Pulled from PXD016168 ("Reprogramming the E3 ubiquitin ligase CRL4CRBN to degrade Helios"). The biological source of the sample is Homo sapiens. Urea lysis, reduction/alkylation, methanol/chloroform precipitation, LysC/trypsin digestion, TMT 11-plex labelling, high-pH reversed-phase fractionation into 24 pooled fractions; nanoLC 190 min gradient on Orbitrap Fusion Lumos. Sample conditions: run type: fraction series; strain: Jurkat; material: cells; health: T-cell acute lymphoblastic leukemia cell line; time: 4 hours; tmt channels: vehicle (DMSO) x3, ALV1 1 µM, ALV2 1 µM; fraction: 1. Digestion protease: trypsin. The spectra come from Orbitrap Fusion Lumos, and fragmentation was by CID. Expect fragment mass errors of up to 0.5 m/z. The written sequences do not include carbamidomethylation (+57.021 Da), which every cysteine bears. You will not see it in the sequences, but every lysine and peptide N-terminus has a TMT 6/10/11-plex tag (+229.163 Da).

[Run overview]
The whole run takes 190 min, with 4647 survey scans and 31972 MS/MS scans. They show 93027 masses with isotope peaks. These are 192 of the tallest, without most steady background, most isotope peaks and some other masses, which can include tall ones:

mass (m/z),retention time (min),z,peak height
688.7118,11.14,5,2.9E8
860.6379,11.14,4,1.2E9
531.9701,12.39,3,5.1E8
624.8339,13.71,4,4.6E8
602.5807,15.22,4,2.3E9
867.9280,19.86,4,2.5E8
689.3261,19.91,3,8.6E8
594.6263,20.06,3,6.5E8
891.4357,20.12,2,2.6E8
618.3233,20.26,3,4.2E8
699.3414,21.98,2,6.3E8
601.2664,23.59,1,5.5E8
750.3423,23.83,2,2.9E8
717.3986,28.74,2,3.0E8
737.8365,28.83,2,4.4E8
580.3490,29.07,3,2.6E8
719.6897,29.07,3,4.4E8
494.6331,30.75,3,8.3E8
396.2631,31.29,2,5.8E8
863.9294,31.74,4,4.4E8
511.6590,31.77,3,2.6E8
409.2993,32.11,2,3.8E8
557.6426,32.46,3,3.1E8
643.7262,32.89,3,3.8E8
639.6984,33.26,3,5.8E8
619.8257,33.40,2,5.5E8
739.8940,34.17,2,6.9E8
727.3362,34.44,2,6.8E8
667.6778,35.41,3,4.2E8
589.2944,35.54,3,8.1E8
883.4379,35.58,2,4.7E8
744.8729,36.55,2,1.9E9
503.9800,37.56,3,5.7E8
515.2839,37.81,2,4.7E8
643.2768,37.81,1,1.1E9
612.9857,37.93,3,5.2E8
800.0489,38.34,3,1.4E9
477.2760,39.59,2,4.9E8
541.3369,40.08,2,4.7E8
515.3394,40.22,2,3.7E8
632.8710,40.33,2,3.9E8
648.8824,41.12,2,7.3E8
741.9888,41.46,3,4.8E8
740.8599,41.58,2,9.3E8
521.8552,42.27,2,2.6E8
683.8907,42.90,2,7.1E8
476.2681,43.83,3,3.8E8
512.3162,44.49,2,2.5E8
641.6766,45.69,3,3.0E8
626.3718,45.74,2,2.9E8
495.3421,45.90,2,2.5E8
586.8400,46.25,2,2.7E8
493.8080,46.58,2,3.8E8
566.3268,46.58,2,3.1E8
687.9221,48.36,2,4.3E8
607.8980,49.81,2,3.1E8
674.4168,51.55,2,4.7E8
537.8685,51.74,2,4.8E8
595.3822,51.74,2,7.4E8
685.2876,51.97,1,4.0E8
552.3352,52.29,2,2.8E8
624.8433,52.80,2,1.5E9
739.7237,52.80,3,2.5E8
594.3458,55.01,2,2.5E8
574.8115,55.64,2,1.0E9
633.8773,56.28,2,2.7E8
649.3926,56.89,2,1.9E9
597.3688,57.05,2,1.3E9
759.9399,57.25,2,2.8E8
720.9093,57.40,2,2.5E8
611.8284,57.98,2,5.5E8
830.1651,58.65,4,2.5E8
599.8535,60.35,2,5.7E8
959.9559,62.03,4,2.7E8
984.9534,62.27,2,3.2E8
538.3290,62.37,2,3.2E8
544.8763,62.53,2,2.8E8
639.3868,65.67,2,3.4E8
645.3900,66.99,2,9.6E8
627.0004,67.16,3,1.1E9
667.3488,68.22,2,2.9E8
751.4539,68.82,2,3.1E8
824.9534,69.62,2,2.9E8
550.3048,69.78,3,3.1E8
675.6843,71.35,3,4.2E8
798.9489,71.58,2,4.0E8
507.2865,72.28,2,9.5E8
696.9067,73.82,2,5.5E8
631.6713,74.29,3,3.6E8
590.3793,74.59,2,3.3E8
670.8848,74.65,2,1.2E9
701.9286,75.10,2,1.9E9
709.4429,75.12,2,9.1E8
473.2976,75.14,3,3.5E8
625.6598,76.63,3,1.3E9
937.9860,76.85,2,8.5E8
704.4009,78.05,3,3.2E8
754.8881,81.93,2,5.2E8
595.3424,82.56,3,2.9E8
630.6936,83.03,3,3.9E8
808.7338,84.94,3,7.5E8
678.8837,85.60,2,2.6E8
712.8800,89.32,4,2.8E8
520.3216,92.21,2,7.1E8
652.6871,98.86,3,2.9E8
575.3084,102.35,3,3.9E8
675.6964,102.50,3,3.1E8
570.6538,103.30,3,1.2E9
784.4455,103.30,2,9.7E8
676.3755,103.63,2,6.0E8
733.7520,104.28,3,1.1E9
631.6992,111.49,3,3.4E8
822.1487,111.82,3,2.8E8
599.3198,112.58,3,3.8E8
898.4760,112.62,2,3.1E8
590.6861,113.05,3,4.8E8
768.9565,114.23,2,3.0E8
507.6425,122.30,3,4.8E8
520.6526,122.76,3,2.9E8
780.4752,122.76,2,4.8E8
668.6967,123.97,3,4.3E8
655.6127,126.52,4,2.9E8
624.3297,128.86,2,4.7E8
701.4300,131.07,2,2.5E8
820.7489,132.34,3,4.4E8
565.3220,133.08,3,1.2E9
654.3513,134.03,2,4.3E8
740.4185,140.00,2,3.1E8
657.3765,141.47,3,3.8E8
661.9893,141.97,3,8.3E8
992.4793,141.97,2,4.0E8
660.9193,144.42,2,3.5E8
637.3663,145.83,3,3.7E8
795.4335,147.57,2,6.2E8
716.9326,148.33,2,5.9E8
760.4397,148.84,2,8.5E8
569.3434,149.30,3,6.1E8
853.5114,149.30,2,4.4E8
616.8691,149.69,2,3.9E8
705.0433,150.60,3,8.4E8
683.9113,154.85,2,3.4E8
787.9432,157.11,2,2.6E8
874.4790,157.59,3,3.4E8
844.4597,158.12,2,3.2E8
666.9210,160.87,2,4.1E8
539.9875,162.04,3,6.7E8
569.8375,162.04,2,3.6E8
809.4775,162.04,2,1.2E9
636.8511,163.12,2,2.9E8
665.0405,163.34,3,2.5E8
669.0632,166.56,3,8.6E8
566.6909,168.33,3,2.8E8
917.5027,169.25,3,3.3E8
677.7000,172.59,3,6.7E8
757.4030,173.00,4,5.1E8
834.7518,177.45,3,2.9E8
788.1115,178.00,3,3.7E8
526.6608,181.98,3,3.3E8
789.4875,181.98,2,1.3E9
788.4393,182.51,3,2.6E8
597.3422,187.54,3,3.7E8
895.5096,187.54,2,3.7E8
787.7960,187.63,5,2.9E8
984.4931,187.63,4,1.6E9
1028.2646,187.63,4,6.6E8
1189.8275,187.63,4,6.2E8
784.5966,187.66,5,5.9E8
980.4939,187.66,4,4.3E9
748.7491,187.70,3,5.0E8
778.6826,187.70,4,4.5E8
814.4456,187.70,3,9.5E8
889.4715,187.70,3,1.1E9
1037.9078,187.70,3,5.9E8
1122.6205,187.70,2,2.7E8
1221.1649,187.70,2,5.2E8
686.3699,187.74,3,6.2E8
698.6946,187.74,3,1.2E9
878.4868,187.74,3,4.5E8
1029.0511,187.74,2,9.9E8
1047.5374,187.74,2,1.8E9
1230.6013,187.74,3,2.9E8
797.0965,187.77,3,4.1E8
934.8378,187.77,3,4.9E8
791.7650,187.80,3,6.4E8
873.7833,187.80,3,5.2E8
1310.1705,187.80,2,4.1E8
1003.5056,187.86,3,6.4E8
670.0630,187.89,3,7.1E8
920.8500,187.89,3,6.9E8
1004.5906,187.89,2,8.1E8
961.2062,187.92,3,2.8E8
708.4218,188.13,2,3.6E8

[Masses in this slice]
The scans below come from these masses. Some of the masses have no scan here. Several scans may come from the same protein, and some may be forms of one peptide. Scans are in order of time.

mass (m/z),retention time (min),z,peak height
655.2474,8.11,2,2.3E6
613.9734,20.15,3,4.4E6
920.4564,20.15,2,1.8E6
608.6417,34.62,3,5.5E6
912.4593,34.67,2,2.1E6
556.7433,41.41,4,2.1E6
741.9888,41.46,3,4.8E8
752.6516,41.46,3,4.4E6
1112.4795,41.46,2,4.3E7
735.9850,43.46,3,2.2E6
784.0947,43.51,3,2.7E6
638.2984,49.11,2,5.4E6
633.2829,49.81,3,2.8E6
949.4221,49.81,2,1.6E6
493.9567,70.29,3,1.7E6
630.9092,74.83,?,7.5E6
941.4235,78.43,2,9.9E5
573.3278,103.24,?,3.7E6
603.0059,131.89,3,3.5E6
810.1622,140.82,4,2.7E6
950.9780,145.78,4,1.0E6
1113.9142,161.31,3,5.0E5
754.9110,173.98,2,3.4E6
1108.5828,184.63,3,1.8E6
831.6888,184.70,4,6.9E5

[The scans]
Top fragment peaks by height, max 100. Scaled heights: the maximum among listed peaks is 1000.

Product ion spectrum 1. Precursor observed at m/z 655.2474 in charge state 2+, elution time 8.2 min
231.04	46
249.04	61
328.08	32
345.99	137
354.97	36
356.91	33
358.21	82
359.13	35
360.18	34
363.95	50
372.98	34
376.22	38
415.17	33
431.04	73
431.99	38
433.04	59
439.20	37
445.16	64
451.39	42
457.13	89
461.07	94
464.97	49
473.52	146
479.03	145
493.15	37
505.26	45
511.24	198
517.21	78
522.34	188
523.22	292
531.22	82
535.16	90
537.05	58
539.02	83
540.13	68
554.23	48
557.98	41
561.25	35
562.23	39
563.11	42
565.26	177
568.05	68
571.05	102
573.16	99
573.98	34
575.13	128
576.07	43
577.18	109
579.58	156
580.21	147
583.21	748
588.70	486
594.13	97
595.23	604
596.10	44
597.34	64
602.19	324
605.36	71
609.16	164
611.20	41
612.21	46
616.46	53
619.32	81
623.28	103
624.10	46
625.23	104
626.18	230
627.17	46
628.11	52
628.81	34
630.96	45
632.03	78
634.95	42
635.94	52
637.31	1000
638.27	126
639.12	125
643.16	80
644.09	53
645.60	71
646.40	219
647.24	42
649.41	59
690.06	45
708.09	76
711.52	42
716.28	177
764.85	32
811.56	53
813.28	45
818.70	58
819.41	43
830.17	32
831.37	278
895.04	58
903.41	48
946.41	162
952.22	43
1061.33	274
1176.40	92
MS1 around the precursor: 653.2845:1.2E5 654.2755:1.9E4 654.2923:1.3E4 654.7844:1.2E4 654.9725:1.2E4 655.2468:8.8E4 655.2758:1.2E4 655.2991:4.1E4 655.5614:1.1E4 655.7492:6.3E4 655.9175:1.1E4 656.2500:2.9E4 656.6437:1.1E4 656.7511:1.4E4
Peak assignments: 602.19 b3, 831.37 b5, 1061.33 b7, 646.40 precursor-H2O 2+, 716.28 b4, 946.41 b6, 479.03 y4, 345.99 y3-H2O, 594.13 y5, 461.07 y4-H2O, 1176.40 b8, 358.21 b1, 708.09 y6, 445.16 a2, 249.04 y2, 231.04 y2-H2O, 690.06 y6-H2O, 813.28 b5-H2O, 952.22 y8
Peptide candidates:
* QDENDDDDD [0.99]

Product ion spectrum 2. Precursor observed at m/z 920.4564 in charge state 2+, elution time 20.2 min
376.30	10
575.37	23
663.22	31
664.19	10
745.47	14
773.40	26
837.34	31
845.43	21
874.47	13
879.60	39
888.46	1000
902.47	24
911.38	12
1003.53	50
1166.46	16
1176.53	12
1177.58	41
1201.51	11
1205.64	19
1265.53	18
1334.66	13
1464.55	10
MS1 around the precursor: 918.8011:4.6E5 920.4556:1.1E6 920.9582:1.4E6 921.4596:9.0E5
Peak assignments: 1003.53 y7, 837.34 b5, 575.37 y3, 1265.53 b9, 1166.46 b8, 745.47 y5, 376.30 y1, 1464.55 b11
Peptide candidates:
* M[+15.9949]EESDEEAVQAK [0.90]

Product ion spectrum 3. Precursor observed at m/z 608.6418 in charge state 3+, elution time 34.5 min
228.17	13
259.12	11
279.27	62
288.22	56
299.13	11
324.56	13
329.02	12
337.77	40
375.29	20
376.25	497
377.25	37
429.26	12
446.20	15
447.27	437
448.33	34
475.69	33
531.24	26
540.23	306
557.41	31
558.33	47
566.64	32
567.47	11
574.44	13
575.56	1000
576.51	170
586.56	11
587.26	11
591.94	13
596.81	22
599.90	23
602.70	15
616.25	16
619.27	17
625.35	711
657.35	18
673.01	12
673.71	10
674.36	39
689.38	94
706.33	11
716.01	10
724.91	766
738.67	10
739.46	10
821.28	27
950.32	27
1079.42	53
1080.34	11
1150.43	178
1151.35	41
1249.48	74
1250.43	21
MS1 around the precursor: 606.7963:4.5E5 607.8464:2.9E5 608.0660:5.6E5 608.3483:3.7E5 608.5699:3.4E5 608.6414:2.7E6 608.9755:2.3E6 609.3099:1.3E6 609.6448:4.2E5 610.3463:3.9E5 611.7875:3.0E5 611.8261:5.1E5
Relative to scan 2, the neutral mass is about 15.99 Da lighter. Shared peaks include that scan's y1. Shifted by that mass: that scan's b5 to 821.28, b8 to 1150.43, b9 to 1249.48.
Peak assignments: 575.56 b8 2+, 724.91 b11 2+, 625.35 b9 2+, 376.25 y1, 447.27 y2, 540.23 b7 2+, 1150.43 b8, 689.38 b10 2+, 1249.48 b9, 288.22 y3 2+, 1079.42 b7, 558.33 y3-NH3, 1151.35 b8 13C, 337.77 y4 2+, 674.36 y4, 377.25 y1 13C, 448.33 y2 13C, 475.69 b6 2+, 566.64 b8-H2O 2+, 557.41 y3-H2O, 950.32 b6, 821.28 b5, 531.24 b7-H2O 2+, 1250.43 b9 13C, 619.27 b3, 706.33 b4, 1080.34 b7 13C
Peptide candidates:
* MEESDEEAVQAK [0.99]

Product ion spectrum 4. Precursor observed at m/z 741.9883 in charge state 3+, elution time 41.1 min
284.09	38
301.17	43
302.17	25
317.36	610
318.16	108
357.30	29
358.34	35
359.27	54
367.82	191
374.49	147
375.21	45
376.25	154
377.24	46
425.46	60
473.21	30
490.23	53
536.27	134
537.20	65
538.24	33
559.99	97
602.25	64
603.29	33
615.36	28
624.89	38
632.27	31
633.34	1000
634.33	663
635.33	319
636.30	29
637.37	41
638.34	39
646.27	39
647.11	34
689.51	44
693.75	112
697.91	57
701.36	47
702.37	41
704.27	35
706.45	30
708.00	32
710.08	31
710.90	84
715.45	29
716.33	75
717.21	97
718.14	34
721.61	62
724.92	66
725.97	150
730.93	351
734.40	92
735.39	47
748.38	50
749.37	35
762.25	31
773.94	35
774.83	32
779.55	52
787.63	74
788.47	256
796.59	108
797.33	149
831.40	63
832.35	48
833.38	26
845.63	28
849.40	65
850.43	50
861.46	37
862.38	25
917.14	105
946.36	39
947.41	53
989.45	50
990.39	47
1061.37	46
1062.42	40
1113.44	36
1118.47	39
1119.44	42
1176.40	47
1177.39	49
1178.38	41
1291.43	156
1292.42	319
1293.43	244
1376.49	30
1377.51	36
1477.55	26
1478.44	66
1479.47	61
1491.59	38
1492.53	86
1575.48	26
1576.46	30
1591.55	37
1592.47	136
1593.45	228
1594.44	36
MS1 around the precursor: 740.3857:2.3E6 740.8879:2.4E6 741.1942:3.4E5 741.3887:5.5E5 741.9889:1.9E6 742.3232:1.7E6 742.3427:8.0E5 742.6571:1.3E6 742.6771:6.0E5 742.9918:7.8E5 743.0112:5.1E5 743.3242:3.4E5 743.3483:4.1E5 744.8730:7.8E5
Relative to scan 1, this peptide measures about 914.46 Da heavier. Shared peaks include scan 1's b3, b4, b5, b6, b7 and b8.
Peak assignments: 633.34 y3, 317.36 y3 2+, 1291.43 b9, 376.25 y1, 374.49 y4 2+, 536.27 y2, 796.59 b11 2+, 716.33 b4, 602.25 b3, 831.40 b5, 1176.40 b8, 1061.37 b7, 377.24 y1 13C, 946.36 b6, 1591.55 b11, 603.29 b3 13C, 473.21 b2, 615.36 y3-H2O, 1477.55 b10
Peptide candidates:
* QDENDDDDDWNPCK [0.99]

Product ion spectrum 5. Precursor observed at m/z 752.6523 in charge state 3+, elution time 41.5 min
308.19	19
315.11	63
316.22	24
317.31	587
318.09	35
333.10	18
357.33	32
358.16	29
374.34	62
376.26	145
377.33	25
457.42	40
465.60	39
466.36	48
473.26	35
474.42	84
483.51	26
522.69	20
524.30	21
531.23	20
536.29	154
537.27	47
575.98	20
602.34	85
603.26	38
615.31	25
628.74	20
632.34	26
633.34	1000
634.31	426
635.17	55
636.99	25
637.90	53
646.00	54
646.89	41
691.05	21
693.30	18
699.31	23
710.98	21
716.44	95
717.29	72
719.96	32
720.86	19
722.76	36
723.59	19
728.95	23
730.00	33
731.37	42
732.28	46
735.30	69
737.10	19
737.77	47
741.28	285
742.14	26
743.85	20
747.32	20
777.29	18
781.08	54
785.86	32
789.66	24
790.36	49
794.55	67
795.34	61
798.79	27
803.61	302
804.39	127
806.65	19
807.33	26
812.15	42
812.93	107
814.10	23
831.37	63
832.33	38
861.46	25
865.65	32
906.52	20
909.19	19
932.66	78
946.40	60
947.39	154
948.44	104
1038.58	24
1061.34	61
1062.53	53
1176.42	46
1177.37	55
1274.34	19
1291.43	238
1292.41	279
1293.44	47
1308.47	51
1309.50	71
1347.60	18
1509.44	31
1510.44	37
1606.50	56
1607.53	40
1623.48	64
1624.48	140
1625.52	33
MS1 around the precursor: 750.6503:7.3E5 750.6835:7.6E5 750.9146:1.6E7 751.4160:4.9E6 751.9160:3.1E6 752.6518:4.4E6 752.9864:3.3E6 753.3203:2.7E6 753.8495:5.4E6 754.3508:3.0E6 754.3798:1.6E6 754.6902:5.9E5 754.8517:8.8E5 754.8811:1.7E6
Compared with scan 4, the neutral mass is about 31.99 Da heavier. Shared peaks include that scan's b6, b7, b8, b9, y1, y2, y3 and y3 2+. Shifted by that mass: that scan's b10 to 1509.44, b11 to 1623.48.
Peak assignments: 633.34 y3, 317.31 y3 2+, 634.31 y3 13C, 803.61 b11-H2O 2+, 1291.43 b9, 947.39 y5-H2O, 536.29 y2, 376.26 y1, 716.44 b4, 602.34 b3, 1623.48 b11, 831.37 b5, 1061.34 b7, 946.40 b6, 1606.50 b11-NH3, 537.27 y2 13C, 1176.42 b8, 1607.53 b11-NH3 13C, 603.26 b3 13C, 832.33 b5 13C, 473.26 b2, 1509.44 b10, 377.33 y1 13C, 615.31 y3-H2O, 699.31 b4-NH3, 531.23 b7 2+, 747.32 y4
Peptide candidates:
* QDENDDDDDW[+31.9898]NPCK [0.90]

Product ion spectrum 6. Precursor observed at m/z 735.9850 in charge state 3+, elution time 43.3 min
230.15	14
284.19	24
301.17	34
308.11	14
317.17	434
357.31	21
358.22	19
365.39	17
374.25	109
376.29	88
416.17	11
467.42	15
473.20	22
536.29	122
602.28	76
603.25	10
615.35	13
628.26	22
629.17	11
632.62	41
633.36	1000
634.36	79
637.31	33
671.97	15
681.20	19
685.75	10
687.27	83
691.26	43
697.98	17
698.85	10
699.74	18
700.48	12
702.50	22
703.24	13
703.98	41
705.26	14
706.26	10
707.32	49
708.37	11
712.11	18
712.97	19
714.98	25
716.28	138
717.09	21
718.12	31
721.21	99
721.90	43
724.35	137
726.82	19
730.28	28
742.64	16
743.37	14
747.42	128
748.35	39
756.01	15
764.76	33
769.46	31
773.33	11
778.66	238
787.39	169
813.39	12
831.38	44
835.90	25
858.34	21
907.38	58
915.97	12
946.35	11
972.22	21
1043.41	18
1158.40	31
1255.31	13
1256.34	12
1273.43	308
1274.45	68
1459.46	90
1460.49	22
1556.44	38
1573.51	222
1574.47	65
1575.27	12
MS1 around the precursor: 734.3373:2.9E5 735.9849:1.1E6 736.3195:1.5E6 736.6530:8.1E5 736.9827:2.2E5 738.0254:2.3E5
Relative to scan 4, this peptide measures about 18.01 Da lighter. The peaks in common include that scan's b3, b4, b5, y1, y2, y3, y3 2+ and y4 2+. Shifted by that mass: that scan's b7 to 1043.41, b8 to 1158.40, b9 to 1273.43, b10 to 1459.46, b11 to 1573.51.
Peak assignments: 633.36 y3, 317.17 y3 2+, 1273.43 b9, 778.66 b11-H2O 2+ or b11-NH3 2+, 1573.51 b11, 787.39 b11 2+, 716.28 b4, 747.42 y4, 536.29 y2, 374.25 y4 2+, 721.21 b10-H2O 2+, 1459.46 b10, 376.29 y1, 634.36 y3 13C, 602.28 b3, 1274.45 b9 13C, 1574.47 b11 13C, 831.38 b5, 748.35 y4 13C, 637.31 b9 2+, 1158.40 b8, 835.90 b12 2+, 628.26 b9-H2O 2+, 1460.49 b10 13C, 473.20 b2, 717.09 b4 13C, 858.34 y12-H2O 2+, 1043.41 b7, 603.25 b3 13C
Peptide candidates:
* QDENDDD[-18.0106]DDWNPCK [0.50]
* QDENDDDD[-18.0106]DWNPCK [0.20]
* QDENDDDDD[-18.0106]WNPCK [0.10]
* QDENDD[-18.0106]DDDWNPCK [0.10]

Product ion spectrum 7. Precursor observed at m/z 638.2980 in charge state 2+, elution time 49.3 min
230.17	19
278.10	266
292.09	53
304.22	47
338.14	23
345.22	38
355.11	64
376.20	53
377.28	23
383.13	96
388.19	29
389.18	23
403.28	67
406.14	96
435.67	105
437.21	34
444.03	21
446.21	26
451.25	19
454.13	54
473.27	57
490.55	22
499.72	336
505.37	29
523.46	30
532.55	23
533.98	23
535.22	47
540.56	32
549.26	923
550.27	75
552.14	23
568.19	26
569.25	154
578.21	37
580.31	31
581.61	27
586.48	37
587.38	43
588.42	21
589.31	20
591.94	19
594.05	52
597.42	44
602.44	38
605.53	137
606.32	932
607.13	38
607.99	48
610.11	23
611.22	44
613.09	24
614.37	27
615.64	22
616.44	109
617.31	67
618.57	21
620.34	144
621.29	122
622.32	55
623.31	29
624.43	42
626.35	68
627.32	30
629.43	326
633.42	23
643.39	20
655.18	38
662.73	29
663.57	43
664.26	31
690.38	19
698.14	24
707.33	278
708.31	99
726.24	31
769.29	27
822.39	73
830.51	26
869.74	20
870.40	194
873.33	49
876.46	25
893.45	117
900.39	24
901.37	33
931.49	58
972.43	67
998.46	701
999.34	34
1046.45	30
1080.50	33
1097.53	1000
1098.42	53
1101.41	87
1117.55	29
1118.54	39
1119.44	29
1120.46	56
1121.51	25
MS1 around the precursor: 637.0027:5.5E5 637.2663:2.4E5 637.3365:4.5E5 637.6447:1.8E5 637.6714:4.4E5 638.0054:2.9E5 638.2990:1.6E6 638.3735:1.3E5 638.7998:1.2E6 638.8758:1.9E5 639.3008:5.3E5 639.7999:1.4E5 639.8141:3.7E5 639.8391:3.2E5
Peak assignments: 1097.53 b7, 998.46 b6, 629.43 precursor-H2O 2+, 707.33 b4, 278.10 y2, 870.40 b5, 569.25 y4, 708.31 b4 13C, 406.14 y3, 1098.42 b7 13C, 578.21 b3, 999.34 b6 13C, 1080.50 b7-NH3, 388.19 y3-H2O, 769.29 y6, 690.38 b4-NH3
Peptide candidates:
* NYAEYQVC [0.99]

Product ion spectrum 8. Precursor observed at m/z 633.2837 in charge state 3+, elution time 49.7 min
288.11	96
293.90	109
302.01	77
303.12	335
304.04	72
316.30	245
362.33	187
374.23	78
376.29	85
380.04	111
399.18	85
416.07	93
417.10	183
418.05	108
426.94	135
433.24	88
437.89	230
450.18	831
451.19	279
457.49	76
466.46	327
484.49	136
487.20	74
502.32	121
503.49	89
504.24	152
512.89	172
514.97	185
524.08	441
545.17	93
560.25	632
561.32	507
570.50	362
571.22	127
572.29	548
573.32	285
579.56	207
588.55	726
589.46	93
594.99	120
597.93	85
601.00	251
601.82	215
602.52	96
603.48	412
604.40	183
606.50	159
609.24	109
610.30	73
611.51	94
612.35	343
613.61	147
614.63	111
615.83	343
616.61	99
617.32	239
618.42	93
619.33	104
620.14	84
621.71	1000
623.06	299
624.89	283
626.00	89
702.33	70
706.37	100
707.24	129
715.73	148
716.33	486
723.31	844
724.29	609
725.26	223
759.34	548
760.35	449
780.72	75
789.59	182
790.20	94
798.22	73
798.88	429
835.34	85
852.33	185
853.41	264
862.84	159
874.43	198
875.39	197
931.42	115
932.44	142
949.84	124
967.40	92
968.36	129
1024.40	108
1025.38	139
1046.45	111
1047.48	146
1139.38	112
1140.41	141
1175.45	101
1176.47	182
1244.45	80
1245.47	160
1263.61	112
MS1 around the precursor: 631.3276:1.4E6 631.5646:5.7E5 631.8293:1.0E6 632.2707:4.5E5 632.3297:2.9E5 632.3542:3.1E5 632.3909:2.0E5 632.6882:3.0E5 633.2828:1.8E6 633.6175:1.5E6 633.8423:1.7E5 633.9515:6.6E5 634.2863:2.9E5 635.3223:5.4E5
Peak assignments: 723.31 y5, 450.18 y3, 588.55 b9 2+, 560.25 b3, 759.34 b5, 524.08 b8 2+, 570.50 y9 2+, 303.12 y2, 466.46 b7 2+, 451.19 y3 13C, 874.43 b6, 852.33 y6, 512.89 y8 2+, 931.42 b7, 1139.38 y9, 1046.45 b8, 1024.40 y8, 1175.45 b9, 967.40 y7, 835.34 y6-NH3, 1244.45 b10-H2O, 374.23 b2
Peptide candidates:
* GSWAQDGDESWM[+15.9949]QR [0.99]

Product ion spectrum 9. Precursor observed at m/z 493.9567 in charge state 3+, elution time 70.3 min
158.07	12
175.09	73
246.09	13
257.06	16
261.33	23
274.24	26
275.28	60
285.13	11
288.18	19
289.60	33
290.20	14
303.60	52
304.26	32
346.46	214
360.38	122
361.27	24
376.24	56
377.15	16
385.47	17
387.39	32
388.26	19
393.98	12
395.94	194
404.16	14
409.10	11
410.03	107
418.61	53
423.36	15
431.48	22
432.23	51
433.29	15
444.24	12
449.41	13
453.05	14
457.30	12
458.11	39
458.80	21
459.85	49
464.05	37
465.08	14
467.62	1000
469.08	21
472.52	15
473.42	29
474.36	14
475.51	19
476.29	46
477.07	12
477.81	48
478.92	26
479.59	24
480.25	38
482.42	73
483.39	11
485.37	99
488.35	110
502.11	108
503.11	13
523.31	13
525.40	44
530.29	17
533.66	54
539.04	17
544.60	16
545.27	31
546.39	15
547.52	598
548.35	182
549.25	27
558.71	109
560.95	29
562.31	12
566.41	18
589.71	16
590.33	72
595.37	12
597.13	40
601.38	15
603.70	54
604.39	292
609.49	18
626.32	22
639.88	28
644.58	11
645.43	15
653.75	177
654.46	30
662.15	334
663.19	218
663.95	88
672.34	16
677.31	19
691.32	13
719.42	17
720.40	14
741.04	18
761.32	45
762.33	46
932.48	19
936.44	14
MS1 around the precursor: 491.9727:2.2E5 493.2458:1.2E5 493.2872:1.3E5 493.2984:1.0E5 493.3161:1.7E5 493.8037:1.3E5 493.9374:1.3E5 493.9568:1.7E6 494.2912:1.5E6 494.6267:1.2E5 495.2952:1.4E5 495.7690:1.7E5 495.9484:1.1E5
Peak assignments: 467.62 b4 2+, 547.52 b5 2+, 653.75 b7 2+, 488.35 precursor-H2O 3+, 175.09 y1, 762.33 y6, 387.39 y3, 274.24 y4 2+
Peptide candidates:
* MKQSCVLR [0.85]

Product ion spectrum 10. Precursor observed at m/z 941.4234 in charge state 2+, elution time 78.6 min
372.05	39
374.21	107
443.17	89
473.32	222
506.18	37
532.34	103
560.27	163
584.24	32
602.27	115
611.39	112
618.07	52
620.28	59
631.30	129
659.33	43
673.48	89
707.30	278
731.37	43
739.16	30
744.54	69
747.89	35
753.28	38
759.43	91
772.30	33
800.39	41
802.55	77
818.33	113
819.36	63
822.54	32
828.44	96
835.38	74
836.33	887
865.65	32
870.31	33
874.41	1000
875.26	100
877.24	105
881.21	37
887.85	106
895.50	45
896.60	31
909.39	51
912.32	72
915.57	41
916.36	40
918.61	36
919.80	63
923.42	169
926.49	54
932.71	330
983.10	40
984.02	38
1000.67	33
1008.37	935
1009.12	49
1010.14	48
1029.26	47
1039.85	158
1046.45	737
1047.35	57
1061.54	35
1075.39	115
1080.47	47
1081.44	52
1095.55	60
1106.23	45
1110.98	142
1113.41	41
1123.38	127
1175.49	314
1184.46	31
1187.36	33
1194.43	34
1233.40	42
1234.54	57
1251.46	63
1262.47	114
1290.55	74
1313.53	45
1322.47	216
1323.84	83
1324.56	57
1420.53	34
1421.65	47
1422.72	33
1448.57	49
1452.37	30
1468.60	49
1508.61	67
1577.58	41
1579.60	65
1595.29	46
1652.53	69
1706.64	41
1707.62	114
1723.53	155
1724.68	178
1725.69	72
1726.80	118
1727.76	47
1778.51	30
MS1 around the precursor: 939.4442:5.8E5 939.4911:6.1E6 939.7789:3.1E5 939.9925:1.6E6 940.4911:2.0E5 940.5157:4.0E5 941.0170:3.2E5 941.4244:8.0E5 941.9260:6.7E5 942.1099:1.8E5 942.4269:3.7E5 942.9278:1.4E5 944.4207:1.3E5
Compared with scan 8, this peptide measures about 16.00 Da lighter. The peaks in common include scan 8's b2, b3, b5, b6, b8 and b9. Shifted by that mass: that scan's y5 to 707.30, y6 to 836.33, y8 to 1008.37, y9 to 1123.38.
Peak assignments: 874.41 b6, 1008.37 y8, 836.33 y6, 1046.45 b8, 932.71 precursor-H2O 2+, 1175.49 b9, 707.30 y5, 1322.47 y11, 560.27 b3, 631.30 b4, 1123.38 y9, 602.27 y4-H2O, 1707.62 b13, 1262.47 b10, 818.33 y6-H2O, 374.21 b2, 532.34 a3, 875.26 b6 13C, 759.43 b5, 1508.61 y12, 1579.60 b12, 1251.46 y10, 620.28 y4, 1047.35 b8 13C, 1448.57 b11, 731.37 a5, 1233.40 y10-H2O, 1577.58 y13-H2O
Peptide candidates:
* GSWAQDGDESWMQR [0.99]

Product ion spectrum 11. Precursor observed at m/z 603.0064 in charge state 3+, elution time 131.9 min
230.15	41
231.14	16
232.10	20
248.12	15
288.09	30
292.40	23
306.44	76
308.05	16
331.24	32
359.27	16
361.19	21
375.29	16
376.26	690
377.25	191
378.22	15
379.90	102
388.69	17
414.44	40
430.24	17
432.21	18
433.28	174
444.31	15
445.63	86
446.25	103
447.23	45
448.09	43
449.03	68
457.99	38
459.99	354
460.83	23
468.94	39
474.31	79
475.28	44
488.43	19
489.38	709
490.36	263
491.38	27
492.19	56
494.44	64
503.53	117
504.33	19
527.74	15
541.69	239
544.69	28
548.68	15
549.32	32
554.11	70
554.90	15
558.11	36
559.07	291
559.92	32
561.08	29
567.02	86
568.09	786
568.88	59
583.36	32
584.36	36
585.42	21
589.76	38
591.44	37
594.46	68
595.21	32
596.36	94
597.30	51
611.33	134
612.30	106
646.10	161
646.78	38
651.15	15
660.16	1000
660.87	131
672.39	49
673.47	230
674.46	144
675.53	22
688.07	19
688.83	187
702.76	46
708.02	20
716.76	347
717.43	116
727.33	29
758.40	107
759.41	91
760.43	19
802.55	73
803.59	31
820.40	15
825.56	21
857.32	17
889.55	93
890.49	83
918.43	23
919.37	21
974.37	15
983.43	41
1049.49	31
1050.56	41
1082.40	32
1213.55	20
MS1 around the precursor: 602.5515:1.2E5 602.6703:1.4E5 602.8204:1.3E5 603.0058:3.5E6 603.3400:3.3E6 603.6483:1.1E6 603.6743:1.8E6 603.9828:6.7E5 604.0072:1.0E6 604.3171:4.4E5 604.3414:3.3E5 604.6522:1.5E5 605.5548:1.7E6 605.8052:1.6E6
Peak assignments: 660.16 b9 2+, 568.09 b7 2+, 489.38 y2, 376.26 y1, 459.99 b5 2+, 716.76 b10 2+, 490.36 y2 13C, 673.47 y4, 377.25 y1 13C, 611.33 b3, 503.53 b6 2+, 758.40 b4, 446.25 a2, 379.90 b4 2+, 889.55 y6, 445.63 y6 2+ or y9 3+, 474.31 b2, 802.55 y5, 583.36 a3, 803.59 y5 13C, 1049.49 y7, 918.43 b5, 361.19 b1
Peptide candidates:
* MIHFCSEALLK [0.99]

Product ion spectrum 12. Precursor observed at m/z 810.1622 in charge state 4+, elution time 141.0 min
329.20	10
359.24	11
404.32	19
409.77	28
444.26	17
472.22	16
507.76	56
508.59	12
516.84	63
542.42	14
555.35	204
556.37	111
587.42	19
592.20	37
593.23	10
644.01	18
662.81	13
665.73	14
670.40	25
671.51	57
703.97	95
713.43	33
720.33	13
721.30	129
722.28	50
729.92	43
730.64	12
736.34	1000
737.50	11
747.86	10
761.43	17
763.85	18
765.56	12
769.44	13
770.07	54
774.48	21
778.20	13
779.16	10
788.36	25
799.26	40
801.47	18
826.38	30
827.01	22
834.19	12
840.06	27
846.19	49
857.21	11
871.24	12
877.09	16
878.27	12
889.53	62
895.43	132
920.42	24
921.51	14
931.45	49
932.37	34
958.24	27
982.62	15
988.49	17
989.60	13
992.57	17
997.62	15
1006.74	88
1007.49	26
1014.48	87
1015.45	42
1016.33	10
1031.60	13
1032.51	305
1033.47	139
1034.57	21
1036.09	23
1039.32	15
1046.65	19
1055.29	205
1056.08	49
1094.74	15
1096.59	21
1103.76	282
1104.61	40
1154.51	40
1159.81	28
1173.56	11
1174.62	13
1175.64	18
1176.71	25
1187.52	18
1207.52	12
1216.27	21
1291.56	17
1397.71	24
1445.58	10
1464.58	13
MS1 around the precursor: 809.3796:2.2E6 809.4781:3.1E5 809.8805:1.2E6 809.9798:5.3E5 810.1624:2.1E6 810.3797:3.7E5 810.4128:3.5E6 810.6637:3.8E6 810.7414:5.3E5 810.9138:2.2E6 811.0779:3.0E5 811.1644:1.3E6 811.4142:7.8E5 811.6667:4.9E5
Peak assignments: 736.34 y20 3+, 1032.51 b7, 1103.76 y20 2+, 1055.29 y19 2+, 555.35 y5, 1033.47 b7 13C, 895.43 b22 3+, 721.30 b4, 1006.74 y18 2+, 1014.48 b7-H2O, 889.53 y16 2+, 722.28 b4 13C, 931.45 b6, 846.19 y15 2+, 1015.45 b7-H2O 13C, 592.20 b3, 932.37 b6 13C, 1159.81 b19 2+, 958.24 y17 2+, 670.40 y6, 920.42 y8, 774.48 b12 2+, 1216.27 b20 2+, 921.51 y8 13C, 593.23 b3 13C
Peptide candidates:
* SCDEPLTPPPHSPTSMLQLIHDPVSPR [0.99]

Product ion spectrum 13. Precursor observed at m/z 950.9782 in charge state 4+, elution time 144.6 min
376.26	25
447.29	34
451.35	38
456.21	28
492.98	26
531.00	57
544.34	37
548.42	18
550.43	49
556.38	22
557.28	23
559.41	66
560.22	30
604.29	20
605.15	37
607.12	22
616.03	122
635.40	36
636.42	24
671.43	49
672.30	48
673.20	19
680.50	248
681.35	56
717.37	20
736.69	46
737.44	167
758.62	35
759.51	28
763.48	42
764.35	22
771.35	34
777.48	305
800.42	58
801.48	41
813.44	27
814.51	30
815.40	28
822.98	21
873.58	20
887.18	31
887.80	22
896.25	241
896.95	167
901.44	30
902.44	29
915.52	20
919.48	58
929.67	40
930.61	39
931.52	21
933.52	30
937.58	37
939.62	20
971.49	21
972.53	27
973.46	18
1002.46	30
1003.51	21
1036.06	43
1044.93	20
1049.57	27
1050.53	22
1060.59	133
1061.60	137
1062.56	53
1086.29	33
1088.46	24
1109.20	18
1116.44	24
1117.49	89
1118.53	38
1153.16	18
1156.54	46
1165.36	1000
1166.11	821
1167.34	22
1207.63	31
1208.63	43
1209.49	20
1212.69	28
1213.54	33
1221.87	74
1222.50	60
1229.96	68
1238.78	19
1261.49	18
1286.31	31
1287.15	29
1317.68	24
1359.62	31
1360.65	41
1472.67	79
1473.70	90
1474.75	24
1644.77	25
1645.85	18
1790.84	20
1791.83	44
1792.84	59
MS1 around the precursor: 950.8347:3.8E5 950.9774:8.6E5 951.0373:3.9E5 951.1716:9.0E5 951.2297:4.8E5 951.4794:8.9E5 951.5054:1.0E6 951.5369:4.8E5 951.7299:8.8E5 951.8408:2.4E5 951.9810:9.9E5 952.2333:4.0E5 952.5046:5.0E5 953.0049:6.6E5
Peak assignments: 1165.36 y21 2+, 777.48 y21 3+, 680.50 b10 2+, 616.03 b9 2+, 1473.70 b11 13C, 1117.49 b8, 1472.67 b11, 800.42 b5, 1118.53 b8 13C, 544.34 b3, 1286.31 y23 2+, 1359.62 b10, 1002.46 b7, 901.44 b6, 456.21 y4, 1116.44 y20 2+, 557.28 y5, 1003.51 b7 13C, 717.37 y6
Peptide candidates:
* TNVQQTTDLEIPPPGTPHSELLEEVECTPSPR [0.90]

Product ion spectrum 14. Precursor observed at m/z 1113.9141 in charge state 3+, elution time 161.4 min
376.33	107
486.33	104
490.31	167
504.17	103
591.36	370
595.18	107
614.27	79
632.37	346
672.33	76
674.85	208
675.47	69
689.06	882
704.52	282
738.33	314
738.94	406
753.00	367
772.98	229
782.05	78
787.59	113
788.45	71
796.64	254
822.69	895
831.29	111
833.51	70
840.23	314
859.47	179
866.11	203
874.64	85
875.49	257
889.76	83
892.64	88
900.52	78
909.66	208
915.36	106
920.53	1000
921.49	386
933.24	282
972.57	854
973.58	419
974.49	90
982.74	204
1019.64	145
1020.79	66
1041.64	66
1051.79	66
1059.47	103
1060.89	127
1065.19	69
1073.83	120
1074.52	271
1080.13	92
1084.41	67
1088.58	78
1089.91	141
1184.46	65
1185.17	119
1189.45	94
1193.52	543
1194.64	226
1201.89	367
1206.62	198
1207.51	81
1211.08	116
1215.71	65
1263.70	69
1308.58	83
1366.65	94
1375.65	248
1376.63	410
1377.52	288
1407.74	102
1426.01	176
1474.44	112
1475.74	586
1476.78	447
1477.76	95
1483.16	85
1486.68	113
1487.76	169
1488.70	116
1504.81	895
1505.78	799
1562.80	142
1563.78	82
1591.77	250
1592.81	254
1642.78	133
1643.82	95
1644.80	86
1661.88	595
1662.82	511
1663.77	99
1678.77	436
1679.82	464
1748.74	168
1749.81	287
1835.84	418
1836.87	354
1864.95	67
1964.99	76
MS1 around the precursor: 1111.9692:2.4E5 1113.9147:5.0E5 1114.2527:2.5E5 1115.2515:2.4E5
Peak assignments: 920.53 y6, 822.69 b15-H2O 2+, 1504.81 y12, 689.06 b12 2+, 972.57 b8, 1505.78 y12 13C, 1661.88 b15, 1475.74 b13, 1193.52 y9, 1662.82 b15 13C, 1679.82 y14 13C, 1476.78 b13 13C, 1678.77 y14, 973.58 b8 13C, 1835.84 b17, 1376.63 b12, 921.49 y6 13C, 591.36 y3, 753.00 y12 2+, 1836.87 b17 13C, 632.37 b11 2+, 738.33 b13 2+, 840.23 y14 2+, 1377.52 b12 13C, 933.24 y16 2+, 704.52 y4 or y11 2+, 1074.52 b20 2+, 796.64 y13 2+, 1592.81 y13 13C, 1591.77 y13, 1375.65 b26 2+, 772.98 b14-H2O 2+, 1194.64 y9 13C, 909.66 b17-H2O 2+, 982.74 y17 2+, 866.11 b16-H2O 2+, 1206.62 b10, 859.47 b7, 1426.01 b27 2+, 1487.76 y12-NH3, 1748.74 b16, 490.31 y2, 1019.64 y7, 1562.80 b14, 1488.70 y12-NH3 13C, 1211.08 b23 2+, 1486.68 y12-H2O, 376.33 y1, 1059.47 b9, 1407.74 y11, 1483.16 b28 2+, 889.76 y15 2+, 1563.78 b14 13C, 1207.51 b10 13C, 614.27 b4, 1088.58 y8-H2O, 782.05 b14 2+, 833.51 y5, 1065.19 b20-H2O 2+, 1263.70 b11, 1864.95 y16, 1041.64 b9-H2O, 1020.79 y7 13C, 1184.46 y21 2+
Peptide candidates:
* TPGESSAISM[+15.9949]GIVSVSSPDVSSVSELTNK [0.99]

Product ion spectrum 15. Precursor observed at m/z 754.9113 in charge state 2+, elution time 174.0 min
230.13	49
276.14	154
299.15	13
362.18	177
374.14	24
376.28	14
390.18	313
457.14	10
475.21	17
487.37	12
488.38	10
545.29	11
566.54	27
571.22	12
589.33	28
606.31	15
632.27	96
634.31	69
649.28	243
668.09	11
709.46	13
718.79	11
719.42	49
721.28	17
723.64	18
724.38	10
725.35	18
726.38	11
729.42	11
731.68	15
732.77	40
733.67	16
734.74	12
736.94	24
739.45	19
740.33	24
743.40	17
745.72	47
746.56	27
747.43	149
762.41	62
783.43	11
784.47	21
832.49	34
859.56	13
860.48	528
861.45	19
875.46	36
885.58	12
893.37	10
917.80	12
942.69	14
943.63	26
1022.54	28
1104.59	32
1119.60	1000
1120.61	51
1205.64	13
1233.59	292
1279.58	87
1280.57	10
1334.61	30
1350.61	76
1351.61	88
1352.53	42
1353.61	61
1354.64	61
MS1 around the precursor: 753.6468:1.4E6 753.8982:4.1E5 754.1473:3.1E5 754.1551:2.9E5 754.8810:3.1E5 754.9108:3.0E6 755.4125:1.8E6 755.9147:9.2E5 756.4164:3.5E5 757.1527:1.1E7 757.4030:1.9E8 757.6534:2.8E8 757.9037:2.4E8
Peak assignments: 1119.60 y9, 860.48 b5, 390.18 b1, 1233.59 b8, 649.28 y5, 362.18 a1, 276.14 y2, 747.43 b4, 632.27 y5-NH3, 634.31 b3, 762.41 y6, 1120.61 y9 13C, 719.42 a4, 875.46 y7, 832.49 a5, 1104.59 b7, 1334.61 b9, 1022.54 y8, 861.45 b5 13C
Peptide candidates:
* CPFLIPFETR [0.99]

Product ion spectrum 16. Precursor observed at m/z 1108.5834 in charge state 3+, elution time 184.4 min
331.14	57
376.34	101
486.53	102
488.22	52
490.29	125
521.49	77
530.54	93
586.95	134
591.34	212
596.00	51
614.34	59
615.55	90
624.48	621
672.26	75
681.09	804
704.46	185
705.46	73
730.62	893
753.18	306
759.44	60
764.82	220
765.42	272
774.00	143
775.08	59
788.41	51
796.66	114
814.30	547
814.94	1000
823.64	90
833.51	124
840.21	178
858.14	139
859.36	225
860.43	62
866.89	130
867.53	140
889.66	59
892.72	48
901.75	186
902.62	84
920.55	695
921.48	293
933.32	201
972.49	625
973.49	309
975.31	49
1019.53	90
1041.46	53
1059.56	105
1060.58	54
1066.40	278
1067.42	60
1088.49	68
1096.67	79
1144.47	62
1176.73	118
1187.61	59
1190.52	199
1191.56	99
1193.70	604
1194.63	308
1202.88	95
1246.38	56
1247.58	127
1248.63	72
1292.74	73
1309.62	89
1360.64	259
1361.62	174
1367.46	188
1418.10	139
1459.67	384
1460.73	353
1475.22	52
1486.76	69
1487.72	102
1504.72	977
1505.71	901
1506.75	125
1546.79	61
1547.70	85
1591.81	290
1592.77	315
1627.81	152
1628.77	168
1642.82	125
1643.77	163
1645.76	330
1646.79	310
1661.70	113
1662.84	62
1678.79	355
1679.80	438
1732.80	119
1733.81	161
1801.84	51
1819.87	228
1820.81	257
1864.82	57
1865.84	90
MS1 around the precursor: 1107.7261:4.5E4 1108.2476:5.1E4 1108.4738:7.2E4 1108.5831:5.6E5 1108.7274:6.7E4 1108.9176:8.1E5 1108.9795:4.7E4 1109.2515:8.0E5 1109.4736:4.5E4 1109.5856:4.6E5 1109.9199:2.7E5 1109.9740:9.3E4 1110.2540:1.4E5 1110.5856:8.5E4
Relative to scan 14, the neutral mass is about 15.99 Da lighter. Recurring here: that scan's y12 2+, y13, y13 2+, y14, y14 2+, y15 2+, y16 and y16 2+. Moved by the same mass, divided by the ion's charge: scan 14's b10 to 1190.52, b11 to 1247.58, b11 2+ to 624.48, b12 to 1360.64, b13 to 1459.67.
Peak assignments: 1504.72 y12, 1505.71 y12 13C, 920.55 y6, 972.49 b8, 624.48 b11 2+, 1193.70 y9, 814.30 b15-H2O 2+, 1679.80 y14 13C, 1459.67 b13, 1678.79 y14, 1460.73 b13 13C, 1645.76 b15, 1592.77 y13 13C, 1646.79 b15 13C, 973.49 b8 13C, 1194.63 y9 13C, 753.18 y12 2+, 921.48 y6 13C, 1591.81 y13, 1066.40 b20 2+, 1360.64 b12, 1820.81 b17 13C, 1819.87 b17, 859.36 b7, 764.82 b14-H2O 2+, 591.34 y3, 933.32 y16 2+, 1190.52 b10, 1367.46 b26 2+, 704.46 y4 or y11 2+, 840.21 y14 2+, 1361.62 b12 13C, 1628.77 b15-H2O 13C, 1627.81 b15-H2O, 774.00 b14 2+, 858.14 b16-H2O 2+, 1418.10 b27 2+, 866.89 b16 2+, 1247.58 b11, 490.29 y2, 833.51 y5, 1732.80 b16, 1176.73 y21 2+, 796.66 y13 2+, 1059.56 b9, 1487.72 y12-NH3, 376.34 y1, 1191.56 b10 13C, 1202.88 b23 2+, 1019.53 y7, 823.64 b15 2+, 1292.74 y10, 1248.63 b11 13C, 1486.76 y12-H2O, 1088.49 y8-H2O, 860.43 b7 13C, 1546.79 b14, 614.34 b4, 889.66 y15 2+, 331.14 b1, 1864.82 y16, 1060.58 b9 13C, 1041.46 b9-H2O, 1475.22 b28 2+, 788.41 b6, 1801.84 b17-H2O
Peptide candidates:
* TPGESSAISMGIVSVSSPDVSSVSELTNK [0.99]

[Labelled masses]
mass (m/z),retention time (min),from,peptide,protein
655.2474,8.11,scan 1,QDENDDDDD,KPNB1
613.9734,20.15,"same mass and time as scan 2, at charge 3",M[+15.9949]EESDEEAVQAK,KDM2A
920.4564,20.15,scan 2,M[+15.9949]EESDEEAVQAK,KDM2A
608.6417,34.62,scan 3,MEESDEEAVQAK,KDM2A
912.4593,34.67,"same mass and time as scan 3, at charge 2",MEESDEEAVQAK,KDM2A
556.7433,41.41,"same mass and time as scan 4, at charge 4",QDENDDDDDWNPCK,KPNB1
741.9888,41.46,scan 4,QDENDDDDDWNPCK,KPNB1
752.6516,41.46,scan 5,QDENDDDDDW[+31.9898]NPCK,KPNB1
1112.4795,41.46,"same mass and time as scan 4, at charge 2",QDENDDDDDWNPCK,KPNB1
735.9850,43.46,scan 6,QDENDDD[-18.0106]DDWNPCK (site uncertain),KPNB1
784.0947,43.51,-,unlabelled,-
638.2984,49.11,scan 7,NYAEYQVC,KPNB1
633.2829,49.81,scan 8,GSWAQDGDESWM[+15.9949]QR,KDM2A
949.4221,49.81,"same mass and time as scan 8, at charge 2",GSWAQDGDESWM[+15.9949]QR,KDM2A
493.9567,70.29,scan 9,MKQSCVLR,KDM2A
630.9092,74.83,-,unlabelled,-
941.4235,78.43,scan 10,GSWAQDGDESWMQR,KDM2A
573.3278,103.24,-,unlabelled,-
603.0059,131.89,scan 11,MIHFCSEALLK,HECTD1
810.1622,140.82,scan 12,SCDEPLTPPPHSPTSMLQLIHDPVSPR,KDM2A
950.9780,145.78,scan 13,TNVQQTTDLEIPPPGTPHSELLEEVECTPSPR,HECTD1
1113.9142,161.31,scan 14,TPGESSAISM[+15.9949]GIVSVSSPDVSSVSELTNK,HECTD1
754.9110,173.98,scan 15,CPFLIPFETR,HECTD1
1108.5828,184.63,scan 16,TPGESSAISMGIVSVSSPDVSSVSELTNK,HECTD1
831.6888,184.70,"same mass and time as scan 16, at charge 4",TPGESSAISMGIVSVSSPDVSSVSELTNK,HECTD1

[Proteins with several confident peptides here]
- Scans 1, 4, 5, 6 and 7: 3 peptides of Importin subunit beta-1 (KPNB1, Q14974). These scans cover residues 333-346 and 660-667 of its 876 residues.
- Scans 2, 3, 8, 9, 10 and 12: 4 peptides of Lysine-specific demethylase 2A (KDM2A, Q9Y2K7). These scans cover residues 600-607, 689-700, 707-733 and 882-895 of its 1162 residues.
- Scans 11, 13, 14, 15 and 16: 4 peptides of E3 ubiquitin-protein ligase HECTD1 (HECTD1, Q9ULT8). These scans cover residues 551-561, 1472-1500, 1785-1816 and 2071-2080 of its 2610 residues.